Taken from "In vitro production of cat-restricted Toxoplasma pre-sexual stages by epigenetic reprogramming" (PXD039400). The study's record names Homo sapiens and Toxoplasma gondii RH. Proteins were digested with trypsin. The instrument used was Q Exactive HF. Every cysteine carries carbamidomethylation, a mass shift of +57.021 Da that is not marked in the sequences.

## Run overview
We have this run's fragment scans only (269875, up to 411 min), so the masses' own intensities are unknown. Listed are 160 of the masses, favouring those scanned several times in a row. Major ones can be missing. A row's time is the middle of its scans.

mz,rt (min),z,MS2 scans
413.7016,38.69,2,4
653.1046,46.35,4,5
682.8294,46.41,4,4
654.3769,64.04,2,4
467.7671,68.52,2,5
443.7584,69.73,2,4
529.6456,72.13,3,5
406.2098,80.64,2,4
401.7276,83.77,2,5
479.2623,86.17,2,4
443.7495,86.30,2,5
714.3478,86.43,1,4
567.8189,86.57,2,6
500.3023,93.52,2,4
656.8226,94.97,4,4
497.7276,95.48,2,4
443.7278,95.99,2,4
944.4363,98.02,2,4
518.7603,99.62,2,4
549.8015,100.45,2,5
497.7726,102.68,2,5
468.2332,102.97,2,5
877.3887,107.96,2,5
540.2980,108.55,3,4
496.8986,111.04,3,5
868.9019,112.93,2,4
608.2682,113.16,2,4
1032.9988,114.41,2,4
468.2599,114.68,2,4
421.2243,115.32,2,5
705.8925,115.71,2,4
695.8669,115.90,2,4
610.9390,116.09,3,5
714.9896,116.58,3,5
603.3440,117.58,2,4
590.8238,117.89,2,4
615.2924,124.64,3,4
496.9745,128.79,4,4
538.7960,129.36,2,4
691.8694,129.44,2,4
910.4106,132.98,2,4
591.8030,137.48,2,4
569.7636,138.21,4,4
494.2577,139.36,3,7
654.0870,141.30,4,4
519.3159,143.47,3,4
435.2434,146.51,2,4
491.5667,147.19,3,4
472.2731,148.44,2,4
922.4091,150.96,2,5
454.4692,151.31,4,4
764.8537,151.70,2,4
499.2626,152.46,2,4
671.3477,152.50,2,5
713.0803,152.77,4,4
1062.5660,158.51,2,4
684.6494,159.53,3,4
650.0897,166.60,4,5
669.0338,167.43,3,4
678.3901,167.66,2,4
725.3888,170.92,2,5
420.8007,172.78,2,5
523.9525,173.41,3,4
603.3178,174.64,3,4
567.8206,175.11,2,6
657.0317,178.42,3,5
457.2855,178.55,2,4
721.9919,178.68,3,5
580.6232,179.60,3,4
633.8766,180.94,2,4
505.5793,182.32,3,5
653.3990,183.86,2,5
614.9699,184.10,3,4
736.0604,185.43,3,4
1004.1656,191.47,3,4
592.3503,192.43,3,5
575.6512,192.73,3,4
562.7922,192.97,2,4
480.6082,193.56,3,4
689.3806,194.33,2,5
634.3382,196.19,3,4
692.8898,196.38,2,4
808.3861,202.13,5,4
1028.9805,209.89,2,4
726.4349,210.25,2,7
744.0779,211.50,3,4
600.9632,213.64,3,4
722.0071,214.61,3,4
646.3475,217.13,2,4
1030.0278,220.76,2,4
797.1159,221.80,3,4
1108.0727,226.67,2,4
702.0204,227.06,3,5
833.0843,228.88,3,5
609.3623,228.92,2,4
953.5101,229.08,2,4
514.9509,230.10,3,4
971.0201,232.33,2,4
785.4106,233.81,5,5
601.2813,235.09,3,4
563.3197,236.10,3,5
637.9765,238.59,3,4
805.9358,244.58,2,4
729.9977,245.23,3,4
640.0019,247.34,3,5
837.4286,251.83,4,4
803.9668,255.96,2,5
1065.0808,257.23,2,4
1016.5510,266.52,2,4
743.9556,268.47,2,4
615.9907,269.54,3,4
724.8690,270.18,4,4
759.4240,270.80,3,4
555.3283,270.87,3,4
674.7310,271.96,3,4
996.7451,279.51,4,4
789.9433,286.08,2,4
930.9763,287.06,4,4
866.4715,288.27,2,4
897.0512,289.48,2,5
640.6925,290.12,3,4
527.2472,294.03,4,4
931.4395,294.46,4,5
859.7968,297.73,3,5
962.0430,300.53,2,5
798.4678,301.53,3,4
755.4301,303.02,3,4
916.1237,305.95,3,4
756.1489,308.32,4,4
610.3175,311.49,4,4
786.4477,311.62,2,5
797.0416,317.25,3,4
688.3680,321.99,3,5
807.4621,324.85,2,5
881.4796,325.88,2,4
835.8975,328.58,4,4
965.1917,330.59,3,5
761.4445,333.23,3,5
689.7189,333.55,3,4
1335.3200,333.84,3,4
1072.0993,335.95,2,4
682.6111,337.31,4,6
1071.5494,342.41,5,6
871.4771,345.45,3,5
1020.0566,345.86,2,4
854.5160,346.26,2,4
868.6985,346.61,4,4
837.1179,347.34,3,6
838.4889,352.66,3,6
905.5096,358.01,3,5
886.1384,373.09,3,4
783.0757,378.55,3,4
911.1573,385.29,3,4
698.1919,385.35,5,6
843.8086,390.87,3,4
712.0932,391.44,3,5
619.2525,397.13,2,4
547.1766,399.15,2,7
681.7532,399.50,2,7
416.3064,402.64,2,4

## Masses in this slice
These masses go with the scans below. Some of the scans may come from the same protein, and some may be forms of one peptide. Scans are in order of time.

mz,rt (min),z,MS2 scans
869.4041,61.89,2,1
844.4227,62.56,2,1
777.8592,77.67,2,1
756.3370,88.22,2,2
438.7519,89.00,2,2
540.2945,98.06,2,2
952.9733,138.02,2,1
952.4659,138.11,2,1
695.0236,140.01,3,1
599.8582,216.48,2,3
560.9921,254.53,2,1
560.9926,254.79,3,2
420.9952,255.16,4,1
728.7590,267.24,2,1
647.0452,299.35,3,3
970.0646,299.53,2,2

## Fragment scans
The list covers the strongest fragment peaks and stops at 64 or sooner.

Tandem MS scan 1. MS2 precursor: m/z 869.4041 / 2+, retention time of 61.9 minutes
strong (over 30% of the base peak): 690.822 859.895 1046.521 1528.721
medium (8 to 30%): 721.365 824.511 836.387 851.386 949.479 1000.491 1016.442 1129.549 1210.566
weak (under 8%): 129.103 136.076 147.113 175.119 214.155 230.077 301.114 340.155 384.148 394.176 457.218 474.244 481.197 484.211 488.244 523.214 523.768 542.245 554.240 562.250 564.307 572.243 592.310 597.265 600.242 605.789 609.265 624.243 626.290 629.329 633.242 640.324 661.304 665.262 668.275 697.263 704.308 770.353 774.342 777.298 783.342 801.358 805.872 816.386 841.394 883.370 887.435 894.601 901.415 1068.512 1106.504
Rank 1: QIDEQMRDEGFNVR via the M+1 peak
Probability: 65%
Competing matches: something unlisted, 35%
Fragment assignments: 175.119 (y1); 214.155 (a2); 340.155 (b3-NH3); 488.244 (y8-NH3 2+); 592.310 (y5); 626.290 (y10 2+); 690.822 (y11 2+); 721.365 (y6); 836.387 (y7); 859.895 (precursor-H2O 2+); 901.415 (b7); 1016.442 (b8); 1106.504 (y9-NH3)

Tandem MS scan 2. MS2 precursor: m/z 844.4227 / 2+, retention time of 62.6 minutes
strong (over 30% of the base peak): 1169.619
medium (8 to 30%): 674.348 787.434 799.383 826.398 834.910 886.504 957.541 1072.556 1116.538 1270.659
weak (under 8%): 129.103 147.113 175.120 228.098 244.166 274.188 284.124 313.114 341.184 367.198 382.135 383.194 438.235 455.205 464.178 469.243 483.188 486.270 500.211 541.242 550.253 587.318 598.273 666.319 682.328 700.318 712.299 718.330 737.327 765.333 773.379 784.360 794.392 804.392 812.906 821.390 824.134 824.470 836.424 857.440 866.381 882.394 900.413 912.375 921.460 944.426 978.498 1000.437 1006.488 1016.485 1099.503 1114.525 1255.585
Rank 1: QGSGSTPDAVISTPDVR via the M+1 peak
Probability: 99%
Fragment assignments: 175.120 (y1); 274.188 (y2); 284.124 (internal PDA); 313.114 (b4-NH3); 383.194 (internal PDAV); 469.243 (y4-NH3); 486.270 (y4); 500.211 (b6-H2O); 587.318 (y5); 674.348 (y6); 787.434 (y7); 834.910 (precursor-H2O 2+); 882.394 (b10-H2O); 886.504 (y8); 900.413 (b10); 957.541 (y9); 1169.619 (y11); 1270.659 (y12)

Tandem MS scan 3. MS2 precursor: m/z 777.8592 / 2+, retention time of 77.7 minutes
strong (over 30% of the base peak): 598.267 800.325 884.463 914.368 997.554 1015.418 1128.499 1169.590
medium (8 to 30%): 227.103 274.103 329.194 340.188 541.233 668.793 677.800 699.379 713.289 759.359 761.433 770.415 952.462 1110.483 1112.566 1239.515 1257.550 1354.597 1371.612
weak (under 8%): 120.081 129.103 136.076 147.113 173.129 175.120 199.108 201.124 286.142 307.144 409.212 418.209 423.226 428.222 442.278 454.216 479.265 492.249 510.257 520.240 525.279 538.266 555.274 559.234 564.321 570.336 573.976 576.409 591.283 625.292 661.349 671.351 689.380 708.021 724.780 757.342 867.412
Rank 1: SLPELTNSN(deam)GSFCK
Probability: 99%
Fragment assignments: 120.081 (immonium F); 129.103 (y1-H2O); 147.113 (y1); 173.129 (a2); 199.108 (internal PE-CO); 201.124 (b2); 227.103 (internal PE); 307.144 (y2); 340.188 (internal LPE); 409.212 (b4-H2O); 454.216 (y3); 598.267 (y5); 668.793 (y12-H2O 2+); 677.800 (y12 2+); 713.289 (y6); 800.325 (y7); 914.368 (y8); 1015.418 (y9); 1110.483 (y10-H2O); 1128.499 (y10); 1257.550 (y11); 1354.597 (y12)

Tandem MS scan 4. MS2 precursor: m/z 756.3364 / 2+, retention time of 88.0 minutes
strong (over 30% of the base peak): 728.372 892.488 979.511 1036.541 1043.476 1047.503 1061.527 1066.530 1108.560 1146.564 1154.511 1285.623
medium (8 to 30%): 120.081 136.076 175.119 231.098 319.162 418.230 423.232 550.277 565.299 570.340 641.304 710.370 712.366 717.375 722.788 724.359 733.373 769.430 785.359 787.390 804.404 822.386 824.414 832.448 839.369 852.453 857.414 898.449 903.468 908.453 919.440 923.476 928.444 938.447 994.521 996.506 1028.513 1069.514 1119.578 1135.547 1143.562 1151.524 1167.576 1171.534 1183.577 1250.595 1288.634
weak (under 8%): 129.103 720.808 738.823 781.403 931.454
Rank 1: DPQQDAEYFVDGK
Probability: 99%
Fragment assignments: 120.081 (immonium F); 129.103 (y1-H2O); 136.076 (immonium Y); 319.162 (y3); 418.230 (y4); 565.299 (y5); 641.304 (y11-H2O 2+); 728.372 (y6); 857.414 (y7); 928.444 (y8); 1043.476 (y9); 1154.511 (y10-NH3); 1171.534 (y10)

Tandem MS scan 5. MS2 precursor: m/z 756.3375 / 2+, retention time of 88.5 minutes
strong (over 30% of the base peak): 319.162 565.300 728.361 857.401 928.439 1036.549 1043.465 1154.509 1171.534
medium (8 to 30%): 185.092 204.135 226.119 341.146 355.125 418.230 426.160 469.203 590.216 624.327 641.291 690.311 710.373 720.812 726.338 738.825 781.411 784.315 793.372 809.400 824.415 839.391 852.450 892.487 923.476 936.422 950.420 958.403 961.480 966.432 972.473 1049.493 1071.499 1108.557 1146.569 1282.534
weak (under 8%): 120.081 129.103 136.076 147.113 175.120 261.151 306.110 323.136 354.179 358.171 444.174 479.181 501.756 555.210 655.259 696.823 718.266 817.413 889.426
The same precursor as scan 4. Shared peaks include that scan's y3, y4, y5, y6, y7, y8, y9 and y10.
Rank 1: DPQQDAEYFVDGK
Probability: 99%
Fragment assignments: 120.081 (immonium F); 129.103 (y1-H2O); 136.076 (immonium Y); 147.113 (y1); 185.092 (a2); 204.135 (y2); 226.119 (internal PQ); 319.162 (y3); 323.136 (b3-H2O); 341.146 (b3); 354.179 (internal PQQ); 418.230 (y4); 444.174 (internal QDAE); 469.203 (b4); 479.181 (internal DAEY); 565.300 (y5); 641.291 (y11-H2O 2+); 655.259 (b6); 690.311 (y12-NH3 2+); 728.361 (y6); 784.315 (b7); 839.391 (y7-H2O); 857.401 (y7); 928.439 (y8); 1043.465 (y9); 1154.509 (y10-NH3); 1171.534 (y10)

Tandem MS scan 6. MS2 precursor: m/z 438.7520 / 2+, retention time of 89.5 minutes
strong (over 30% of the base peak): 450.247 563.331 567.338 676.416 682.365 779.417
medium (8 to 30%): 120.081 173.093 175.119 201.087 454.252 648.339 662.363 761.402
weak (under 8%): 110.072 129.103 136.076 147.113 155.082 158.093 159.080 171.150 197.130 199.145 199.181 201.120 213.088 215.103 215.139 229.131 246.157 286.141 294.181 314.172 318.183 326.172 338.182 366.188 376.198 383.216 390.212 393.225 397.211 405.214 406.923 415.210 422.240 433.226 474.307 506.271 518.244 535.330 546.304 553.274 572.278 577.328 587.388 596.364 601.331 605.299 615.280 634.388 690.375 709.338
Rank 1: AEILGFAR
Probability: 99%
Fragment assignments: 120.081 (immonium F); 158.093 (y1-NH3); 173.093 (a2); 175.119 (y1); 201.087 (b2); 229.131 (y2-NH3); 246.157 (y2); 314.172 (b3); 318.183 (internal LGF); 376.198 (y3-NH3); 393.225 (y3); 450.247 (y4); 546.304 (y5-NH3); 563.331 (y5); 676.416 (y6)
Probable second peptide in the scan: VVDAFPDLAHAR/3 at m/z 437.57, with 199.145 (b2); 383.216 (y3); 454.252 (y4); 567.338 (y5); 682.365 (y6); 779.417 (y7)

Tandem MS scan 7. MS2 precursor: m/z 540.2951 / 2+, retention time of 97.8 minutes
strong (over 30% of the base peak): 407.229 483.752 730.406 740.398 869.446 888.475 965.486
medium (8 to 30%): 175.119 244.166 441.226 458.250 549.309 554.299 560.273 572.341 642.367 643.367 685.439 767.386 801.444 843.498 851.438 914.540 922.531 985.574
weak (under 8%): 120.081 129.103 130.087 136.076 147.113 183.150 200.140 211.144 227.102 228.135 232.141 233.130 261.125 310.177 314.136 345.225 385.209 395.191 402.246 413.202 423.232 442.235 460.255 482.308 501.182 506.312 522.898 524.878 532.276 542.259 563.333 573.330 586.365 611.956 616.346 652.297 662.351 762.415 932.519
Rank 1: LPESVFPYK
Probability: 99%
Fragment assignments: 120.081 (immonium F); 129.103 (y1-H2O); 130.087 (y1-NH3); 136.076 (immonium Y); 147.113 (y1); 183.150 (a2); 211.144 (b2); 310.177 (y2); 314.136 (internal PES); 407.229 (y3); 413.202 (internal PESV); 483.752 (y8 2+); 554.299 (y4); 560.273 (internal PESVF); 740.398 (y6); 851.438 (y7-H2O); 869.446 (y7)

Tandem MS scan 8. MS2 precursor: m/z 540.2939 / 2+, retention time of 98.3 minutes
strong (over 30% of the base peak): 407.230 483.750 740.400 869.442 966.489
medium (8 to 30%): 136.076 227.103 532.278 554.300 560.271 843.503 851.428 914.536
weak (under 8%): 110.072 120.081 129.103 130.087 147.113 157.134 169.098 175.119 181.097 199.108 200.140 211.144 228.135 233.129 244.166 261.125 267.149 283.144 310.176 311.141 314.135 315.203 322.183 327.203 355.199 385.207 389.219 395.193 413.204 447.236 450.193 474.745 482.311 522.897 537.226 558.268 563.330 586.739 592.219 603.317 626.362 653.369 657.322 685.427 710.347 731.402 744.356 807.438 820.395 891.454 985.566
The same precursor as scan 7. Recurring here: that scan's b2, y1, y2, y3, y4, y6, y7 and y8 2+.
Rank 1: LPESVFPYK
Probability: 99%
Fragment assignments: 120.081 (immonium F); 129.103 (y1-H2O); 130.087 (y1-NH3); 136.076 (immonium Y); 147.113 (y1); 199.108 (internal PE-CO); 211.144 (b2); 227.103 (internal PE); 233.129 (internal PY-CO); 261.125 (internal PY); 310.176 (y2); 314.135 (internal PES); 389.219 (y3-H2O); 407.230 (y3); 413.204 (internal PESV); 474.745 (y8-H2O 2+); 483.750 (y8 2+); 554.300 (y4); 560.271 (internal PESVF); 653.369 (y5); 657.322 (internal PESVFP); 740.400 (y6); 851.428 (y7-H2O); 869.442 (y7); 966.489 (y8)

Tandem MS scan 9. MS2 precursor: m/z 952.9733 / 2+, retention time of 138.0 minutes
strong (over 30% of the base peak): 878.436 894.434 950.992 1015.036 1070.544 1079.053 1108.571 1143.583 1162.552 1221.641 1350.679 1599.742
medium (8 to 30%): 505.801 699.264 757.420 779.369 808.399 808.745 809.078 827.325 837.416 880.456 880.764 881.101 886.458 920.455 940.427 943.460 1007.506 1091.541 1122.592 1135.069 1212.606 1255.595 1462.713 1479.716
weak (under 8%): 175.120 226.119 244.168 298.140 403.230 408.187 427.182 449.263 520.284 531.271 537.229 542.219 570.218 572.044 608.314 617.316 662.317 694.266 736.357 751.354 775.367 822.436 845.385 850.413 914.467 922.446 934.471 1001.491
Rank 1: QAGPAEEITLGTSETPFR via the M+1 peak
Probability: 70%
Competing matches: Q(deam)AGPAEEITLGTSETPFR, 25%
Deamidation and a 13C precursor both add about 1 Da.
Fragment assignments for the first candidate: 175.120 (y1); 226.119 (internal AGP); 298.140 (internal PAE); 408.187 (b5-NH3); 427.182 (internal PAEE); 520.284 (y4); 537.229 (b6-NH3); 736.357 (y6); 779.369 (b8-NH3); 837.416 (y7); 894.434 (y8); 943.460 (precursor-H2O 2+); 1007.506 (y9); 1091.541 (y10-NH3); 1108.571 (y10); 1221.641 (y11); 1255.595 (b13); 1350.679 (y12); 1462.713 (y13-NH3); 1479.716 (y13)

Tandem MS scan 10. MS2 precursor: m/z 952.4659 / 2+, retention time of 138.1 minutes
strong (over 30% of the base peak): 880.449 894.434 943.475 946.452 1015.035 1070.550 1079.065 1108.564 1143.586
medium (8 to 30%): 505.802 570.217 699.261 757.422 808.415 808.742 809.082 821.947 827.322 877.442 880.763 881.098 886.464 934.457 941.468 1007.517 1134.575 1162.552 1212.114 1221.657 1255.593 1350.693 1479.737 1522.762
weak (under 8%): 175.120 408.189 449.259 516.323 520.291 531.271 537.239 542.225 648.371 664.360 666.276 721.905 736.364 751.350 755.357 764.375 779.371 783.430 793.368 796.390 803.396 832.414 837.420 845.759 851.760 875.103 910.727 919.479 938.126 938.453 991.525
Rank 1: QAGPAEEITLGTSETPFR
Probability: 90%
Fragment assignments: 175.120 (y1); 408.189 (b5-NH3); 520.291 (y4); 666.276 (b7-NH3); 736.364 (y6); 796.390 (b8); 837.420 (y7); 894.434 (y8); 943.475 (precursor-H2O 2+); 1007.517 (y9); 1108.564 (y10); 1221.657 (y11); 1350.693 (y12); 1479.737 (y13)

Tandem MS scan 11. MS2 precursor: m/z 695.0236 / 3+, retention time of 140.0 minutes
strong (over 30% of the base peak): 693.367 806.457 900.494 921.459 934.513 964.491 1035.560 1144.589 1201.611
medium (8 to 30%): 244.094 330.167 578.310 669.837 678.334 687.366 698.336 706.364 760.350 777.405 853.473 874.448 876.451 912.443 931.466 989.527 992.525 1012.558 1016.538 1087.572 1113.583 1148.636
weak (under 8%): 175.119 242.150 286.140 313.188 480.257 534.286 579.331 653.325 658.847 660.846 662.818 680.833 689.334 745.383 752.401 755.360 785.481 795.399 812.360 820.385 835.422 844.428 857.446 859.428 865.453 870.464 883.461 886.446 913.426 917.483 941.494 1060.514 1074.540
Rank 1: IQALFDGHGGPNVAQFAANR
Probability: 99%
Fragment assignments: 175.119 (y1); 242.150 (b2); 313.188 (b3); 578.310 (y5); 669.837 (y13 2+); 680.833 (b14-NH3 2+); 706.364 (y6); 745.383 (b7); 777.405 (y7); 820.385 (y16-H2O 2+); 912.443 (y18-H2O 2+); 921.459 (y18 2+); 1087.572 (y10); 1144.589 (y11); 1201.611 (y12)

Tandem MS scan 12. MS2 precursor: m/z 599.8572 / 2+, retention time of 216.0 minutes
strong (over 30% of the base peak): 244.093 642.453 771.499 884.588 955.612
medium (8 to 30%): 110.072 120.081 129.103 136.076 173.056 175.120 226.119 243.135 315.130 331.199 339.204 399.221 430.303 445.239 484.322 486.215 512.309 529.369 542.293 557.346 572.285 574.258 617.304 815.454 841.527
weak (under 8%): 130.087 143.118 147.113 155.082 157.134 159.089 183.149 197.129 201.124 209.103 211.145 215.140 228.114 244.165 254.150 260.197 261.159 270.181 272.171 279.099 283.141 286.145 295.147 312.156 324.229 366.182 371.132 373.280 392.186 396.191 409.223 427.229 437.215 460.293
Rank 1: DGAAIEIVGLLK
Probability: 99%
Fragment assignments: 129.103 (y1-H2O); 130.087 (y1-NH3); 147.113 (y1); 173.056 (b2); 215.140 (internal IE-CO); 243.135 (internal IE); 244.093 (b3); 260.197 (y2); 270.181 (internal IVG); 315.130 (b4); 373.280 (y3); 399.221 (internal EIVG); 430.303 (y4); 529.369 (y5); 642.453 (y6); 771.499 (y7); 884.588 (y8); 955.612 (y9)

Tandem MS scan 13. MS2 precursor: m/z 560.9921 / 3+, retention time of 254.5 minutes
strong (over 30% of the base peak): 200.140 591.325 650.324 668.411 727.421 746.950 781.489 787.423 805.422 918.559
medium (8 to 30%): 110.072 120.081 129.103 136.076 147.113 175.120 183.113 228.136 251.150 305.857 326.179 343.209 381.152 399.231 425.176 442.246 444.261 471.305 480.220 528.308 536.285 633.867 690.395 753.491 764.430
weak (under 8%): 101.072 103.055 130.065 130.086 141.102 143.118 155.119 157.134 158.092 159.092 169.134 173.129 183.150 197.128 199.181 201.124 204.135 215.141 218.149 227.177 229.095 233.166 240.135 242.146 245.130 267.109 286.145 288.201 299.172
Rank 1: NLADVLHHILLSHAK
Probability: 99%
Fragment assignments: 110.072 (immonium H); 129.103 (y1-H2O); 130.086 (y1-NH3); 147.113 (y1); 200.140 (a2); 201.124 (y2-NH3); 218.149 (y2); 228.136 (b2); 299.172 (b3); 442.246 (y4); 528.308 (y9 2+); 668.411 (y6); 727.421 (y13 2+); 781.489 (y7); 918.559 (y8)

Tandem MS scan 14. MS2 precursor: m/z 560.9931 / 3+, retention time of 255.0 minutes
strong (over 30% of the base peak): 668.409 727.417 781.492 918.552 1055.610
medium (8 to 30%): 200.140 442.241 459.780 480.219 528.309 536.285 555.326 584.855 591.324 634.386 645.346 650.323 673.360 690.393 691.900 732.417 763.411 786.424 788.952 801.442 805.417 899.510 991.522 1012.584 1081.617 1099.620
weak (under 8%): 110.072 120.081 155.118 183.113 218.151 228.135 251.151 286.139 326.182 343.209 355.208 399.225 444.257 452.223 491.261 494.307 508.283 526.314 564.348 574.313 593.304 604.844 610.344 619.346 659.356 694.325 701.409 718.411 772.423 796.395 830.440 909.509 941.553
Same precursor as scan 13. The peaks in common include that scan's b2, y2, y4, y6, y7, y8, y9 2+ and y13 2+.
Rank 1: NLADVLHHILLSHAK
Probability: 99%
Fragment assignments: 110.072 (immonium H); 200.140 (a2); 218.151 (y2); 228.135 (b2); 251.151 (internal LH); 286.139 (internal ADV); 355.208 (y3); 399.225 (internal LADV); 442.241 (y4); 459.780 (y8 2+); 528.309 (y9 2+); 555.326 (y5); 584.855 (y10 2+); 634.386 (y11 2+); 668.409 (y6); 691.900 (y12 2+); 718.411 (y13-H2O 2+); 727.417 (y13 2+); 763.411 (b7); 781.492 (y7); 918.552 (y8); 1055.610 (y9)

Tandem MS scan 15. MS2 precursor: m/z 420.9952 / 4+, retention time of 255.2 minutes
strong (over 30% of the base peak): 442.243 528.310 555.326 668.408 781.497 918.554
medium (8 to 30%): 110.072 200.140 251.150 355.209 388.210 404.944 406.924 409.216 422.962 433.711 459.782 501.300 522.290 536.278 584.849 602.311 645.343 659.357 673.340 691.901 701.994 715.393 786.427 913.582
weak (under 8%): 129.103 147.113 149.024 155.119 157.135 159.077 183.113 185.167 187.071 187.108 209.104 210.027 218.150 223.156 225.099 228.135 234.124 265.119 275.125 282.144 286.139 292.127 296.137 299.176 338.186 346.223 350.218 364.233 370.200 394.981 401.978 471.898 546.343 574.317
Same neutral mass as scan 13, in a different charge state. Shared peaks include scan 13's b3, y1, y2, y4, y6, y7, y8 and y9 2+.
Rank 1: NLADVLHHILLSHAK
Probability: 99%
Fragment assignments: 110.072 (immonium H); 129.103 (y1-H2O); 147.113 (y1); 159.077 (internal AD-CO); 187.071 (internal AD); 200.140 (a2); 209.104 (internal HA); 218.150 (y2); 223.156 (internal LH-CO); 225.099 (internal SH); 228.135 (b2); 251.150 (internal LH); 275.125 (internal HH); 282.144 (b3-NH3); 286.139 (internal ADV); 296.137 (internal SHA); 299.176 (b3); 338.186 (y3-NH3); 350.218 (internal VLH); 355.209 (y3); 364.233 (internal HIL); 388.210 (internal LHH); 442.243 (y4); 459.782 (y8 2+); 528.310 (y9 2+); 555.326 (y5); 584.849 (y10 2+); 668.408 (y6); 691.901 (y12 2+); 781.497 (y7); 918.554 (y8)

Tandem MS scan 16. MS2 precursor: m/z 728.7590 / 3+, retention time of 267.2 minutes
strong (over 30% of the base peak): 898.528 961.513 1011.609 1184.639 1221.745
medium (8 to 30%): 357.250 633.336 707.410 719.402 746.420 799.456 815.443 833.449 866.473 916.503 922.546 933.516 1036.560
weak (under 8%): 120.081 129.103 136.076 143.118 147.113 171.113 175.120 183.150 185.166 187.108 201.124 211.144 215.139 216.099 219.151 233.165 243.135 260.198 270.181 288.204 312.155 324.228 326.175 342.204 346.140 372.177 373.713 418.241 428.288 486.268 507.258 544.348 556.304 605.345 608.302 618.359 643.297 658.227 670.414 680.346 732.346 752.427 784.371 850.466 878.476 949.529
Rank 1: SREIFISQPILVELEAPIK via the M+2 peak
Probability: 99%
Fragment assignments: 120.081 (immonium F); 129.103 (y1-H2O); 147.113 (y1); 183.150 (internal PI-CO); 201.124 (internal IS); 211.144 (internal PI); 215.139 (internal EI-CO); 216.099 (internal SQ); 243.135 (internal EI); 260.198 (y2); 324.228 (internal PIL); 342.204 (internal LVE); 357.250 (y3); 372.177 (internal ELE); 373.713 (b6 2+); 428.288 (y4); 486.268 (b4); 605.345 (a5); 633.336 (b5); 670.414 (y6); 746.420 (b6); 799.456 (y7); 815.443 (b7-H2O); 833.449 (b7); 898.528 (y8); 933.516 (a8); 961.513 (b8); 1011.609 (y9); 1221.745 (y11)

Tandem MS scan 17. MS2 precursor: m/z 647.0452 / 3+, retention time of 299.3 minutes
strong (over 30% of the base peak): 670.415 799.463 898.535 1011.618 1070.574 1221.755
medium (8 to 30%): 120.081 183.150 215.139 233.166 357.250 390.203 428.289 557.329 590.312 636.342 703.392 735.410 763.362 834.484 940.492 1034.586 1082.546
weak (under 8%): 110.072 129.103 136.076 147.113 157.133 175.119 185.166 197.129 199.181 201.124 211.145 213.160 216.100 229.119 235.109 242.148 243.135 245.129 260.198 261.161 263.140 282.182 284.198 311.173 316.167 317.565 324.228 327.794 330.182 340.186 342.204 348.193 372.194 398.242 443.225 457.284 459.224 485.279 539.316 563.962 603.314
Rank 1: EIFISQPILVELEAPIK
Probability: 99%
Fragment assignments: 120.081 (immonium F); 129.103 (y1-H2O); 147.113 (y1); 183.150 (internal PI-CO); 185.166 (internal LV-CO); 201.124 (internal IS); 211.145 (internal PI); 213.160 (internal LV); 215.139 (a2); 216.100 (internal SQ); 229.119 (internal VE); 233.166 (internal IF-CO); 243.135 (b2); 260.198 (y2); 261.161 (internal IF); 282.182 (internal API); 324.228 (internal PIL); 330.182 (internal FIS-H2O); 342.204 (internal LVE); 348.193 (internal FIS); 357.250 (y3); 372.194 (b3-H2O); 390.203 (b3); 428.289 (y4); 485.279 (b4-H2O); 539.316 (y5-H2O); 557.329 (y5); 590.312 (b5); 670.415 (y6); 799.463 (y7); 898.535 (y8); 1011.618 (y9); 1221.755 (y11)

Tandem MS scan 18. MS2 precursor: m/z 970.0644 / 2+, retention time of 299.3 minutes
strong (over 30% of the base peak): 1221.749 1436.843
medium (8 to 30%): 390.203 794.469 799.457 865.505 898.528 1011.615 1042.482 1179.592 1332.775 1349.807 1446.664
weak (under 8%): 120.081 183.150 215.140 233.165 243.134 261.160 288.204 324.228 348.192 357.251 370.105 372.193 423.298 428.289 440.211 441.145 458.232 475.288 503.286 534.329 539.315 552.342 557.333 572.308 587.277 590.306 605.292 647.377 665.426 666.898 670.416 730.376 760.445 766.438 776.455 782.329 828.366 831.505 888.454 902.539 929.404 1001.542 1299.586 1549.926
The same neutral mass as scan 17, at another charge and at about the same time. Shared peaks include that scan's y3, y4, y5, y6, y7, y8, y9 and y11.
Rank 1: EIFISQPILVELEAPIK
Probability: 99%
Fragment assignments: 120.081 (immonium F); 215.140 (a2); 233.165 (internal IF-CO); 243.134 (b2); 261.160 (internal IF); 324.228 (internal PIL); 348.192 (internal FIS); 357.251 (y3); 372.193 (b3-H2O); 390.203 (b3); 423.298 (internal PILV); 428.289 (y4); 503.286 (b4); 539.315 (y5-H2O); 552.342 (internal PILVE); 557.333 (y5); 572.308 (b5-H2O); 665.426 (internal PILVEL); 666.898 (y12-NH3 2+); 670.416 (y6); 799.457 (y7); 898.528 (y8); 1011.615 (y9); 1221.749 (y11); 1332.775 (y12-NH3); 1349.807 (y12); 1436.843 (y13); 1549.926 (y14)

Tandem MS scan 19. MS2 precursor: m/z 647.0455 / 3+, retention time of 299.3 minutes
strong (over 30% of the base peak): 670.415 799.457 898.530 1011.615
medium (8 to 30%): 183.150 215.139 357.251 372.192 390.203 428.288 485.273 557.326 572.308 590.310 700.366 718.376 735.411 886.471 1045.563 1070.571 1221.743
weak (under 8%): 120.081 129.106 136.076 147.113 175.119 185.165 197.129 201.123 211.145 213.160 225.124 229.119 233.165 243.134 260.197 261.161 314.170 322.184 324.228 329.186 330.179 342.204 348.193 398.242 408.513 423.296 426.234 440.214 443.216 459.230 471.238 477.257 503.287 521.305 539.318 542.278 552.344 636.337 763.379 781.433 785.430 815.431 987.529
The same neutral mass as scan 18, at another charge and at about the same time. Recurring here: scan 18's y3, y4, y5, y6, y7, y8, y9 and y11.
Rank 1: EIFISQPILVELEAPIK
Probability: 99%
Fragment assignments: 120.081 (immonium F); 147.113 (y1); 183.150 (internal PI-CO); 185.165 (internal LV-CO); 201.123 (internal IS); 211.145 (internal PI); 213.160 (internal LV); 215.139 (a2); 225.124 (b2-H2O); 229.119 (internal VE); 233.165 (internal IF-CO); 243.134 (b2); 260.197 (y2); 261.161 (internal IF); 314.170 (internal LEA); 324.228 (internal PIL); 330.179 (internal FIS-H2O); 342.204 (internal LVE); 348.193 (internal FIS); 357.251 (y3); 372.192 (b3-H2O); 390.203 (b3); 423.296 (internal PILV); 426.234 (internal ISQP); 428.288 (y4); 443.216 (internal ELEA); 485.273 (b4-H2O); 503.287 (b4); 539.318 (y5-H2O); 557.326 (y5); 572.308 (b5-H2O); 670.415 (y6); 700.366 (b6-H2O); 718.376 (b6); 799.457 (y7); 815.431 (b7); 898.530 (y8); 1011.615 (y9); 1221.743 (y11)

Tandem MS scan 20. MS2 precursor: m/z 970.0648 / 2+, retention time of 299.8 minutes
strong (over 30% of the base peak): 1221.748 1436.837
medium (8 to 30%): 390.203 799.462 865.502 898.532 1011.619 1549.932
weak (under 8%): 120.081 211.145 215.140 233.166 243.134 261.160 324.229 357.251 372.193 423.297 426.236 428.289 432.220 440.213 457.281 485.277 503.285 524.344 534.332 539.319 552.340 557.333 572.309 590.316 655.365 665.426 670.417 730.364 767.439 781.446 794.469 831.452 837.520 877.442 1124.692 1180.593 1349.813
Same neutral mass as scan 19, in a different charge state and at about the same time. Shared peaks include that scan's y3, y4, y5, y6, y7, y8, y9 and y11.
Rank 1: EIFISQPILVELEAPIK
Probability: 99%
Fragment assignments: 120.081 (immonium F); 211.145 (internal PI); 215.140 (a2); 233.166 (internal IF-CO); 243.134 (b2); 261.160 (internal IF); 324.229 (internal PIL); 357.251 (y3); 372.193 (b3-H2O); 390.203 (b3); 423.297 (internal PILV); 426.236 (internal ISQP); 428.289 (y4); 485.277 (b4-H2O); 503.285 (b4); 539.319 (y5-H2O); 552.340 (internal PILVE); 557.333 (y5); 572.309 (b5-H2O); 590.316 (b5); 665.426 (internal PILVEL); 670.417 (y6); 781.446 (y7-H2O); 799.462 (y7); 898.532 (y8); 1011.619 (y9); 1124.692 (y10); 1221.748 (y11); 1349.813 (y12); 1436.837 (y13); 1549.932 (y14)

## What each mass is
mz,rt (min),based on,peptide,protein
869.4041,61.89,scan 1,QIDEQMRDEGFNVR via the M+1 peak (uncertain),"Glycogen debranching enzyme (A0A7J6K127), if the peptide is right"
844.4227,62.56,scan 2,QGSGSTPDAVISTPDVR via the M+1 peak,Protein phosphatase 2C domain-containing protein (B9PRT0)
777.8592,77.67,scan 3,SLPELTNSN(deam)GSFCK,Glycogen debranching enzyme (A0A7J6K127)
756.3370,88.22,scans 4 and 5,DPQQDAEYFVDGK,Glycogen debranching enzyme (A0A7J6K127)
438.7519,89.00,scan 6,AEILGFAR,Glycogen debranching enzyme (A0A7J6K127)
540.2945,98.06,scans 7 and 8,LPESVFPYK,Glycogen debranching enzyme (A0A7J6K127)
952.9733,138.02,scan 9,QAGPAEEITLGTSETPFR via the M+1 peak (uncertain),Protein phosphatase 2C domain-containing protein (B9PRT0)
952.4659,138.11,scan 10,QAGPAEEITLGTSETPFR,Protein phosphatase 2C domain-containing protein (B9PRT0)
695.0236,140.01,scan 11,IQALFDGHGGPNVAQFAANR,Protein phosphatase 2C domain-containing protein (B9PRT0)
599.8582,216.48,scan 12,DGAAIEIVGLLK,Glycogen debranching enzyme (A0A7J6K127)
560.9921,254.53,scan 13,NLADVLHHILLSHAK,Glycogen debranching enzyme (A0A7J6K127)
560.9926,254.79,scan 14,NLADVLHHILLSHAK,Glycogen debranching enzyme (A0A7J6K127)
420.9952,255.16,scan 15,NLADVLHHILLSHAK,Glycogen debranching enzyme (A0A7J6K127)
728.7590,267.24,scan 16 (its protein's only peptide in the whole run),SREIFISQPILVELEAPIK via the M+2 peak,Serine/threonine-protein phosphatase (A0A7J6JX11) (rests on one peptide)
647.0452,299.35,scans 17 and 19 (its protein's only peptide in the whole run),EIFISQPILVELEAPIK,Serine/threonine-protein phosphatase (A0A7J6JX11) (rests on one peptide)
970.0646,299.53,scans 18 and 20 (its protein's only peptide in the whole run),EIFISQPILVELEAPIK,Serine/threonine-protein phosphatase (A0A7J6JX11) (rests on one peptide)

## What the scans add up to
- Scans 2, 9, 10 and 11: 3 peptides of Protein phosphatase 2C domain-containing protein (BN1205_029120, B9PRT0, Toxoplasma gondii). These scans cover residues 113-132, 208-225 and 297-313 of its 428 residues.
- Scans 3, 4, 5, 6, 7, 8, 12, 13, 14 and 15: 6 peptides of Glycogen debranching enzyme (TGRH88_046500, A0A7J6K127, Toxoplasma gondii). These scans cover residues 1438-1445, 1513-1527, 1594-1605, 1614-1622, 1654-1666 and 1826-1839 of its 1882 residues. Scan 1 may belong here too.
- Scans 16, 17, 18, 19 and 20: 2 peptides of Serine/threonine-protein phosphatase (TGRH88_050210, A0A7J6JX11, Toxoplasma gondii). These scans cover residues 41-59 of its 306 residues.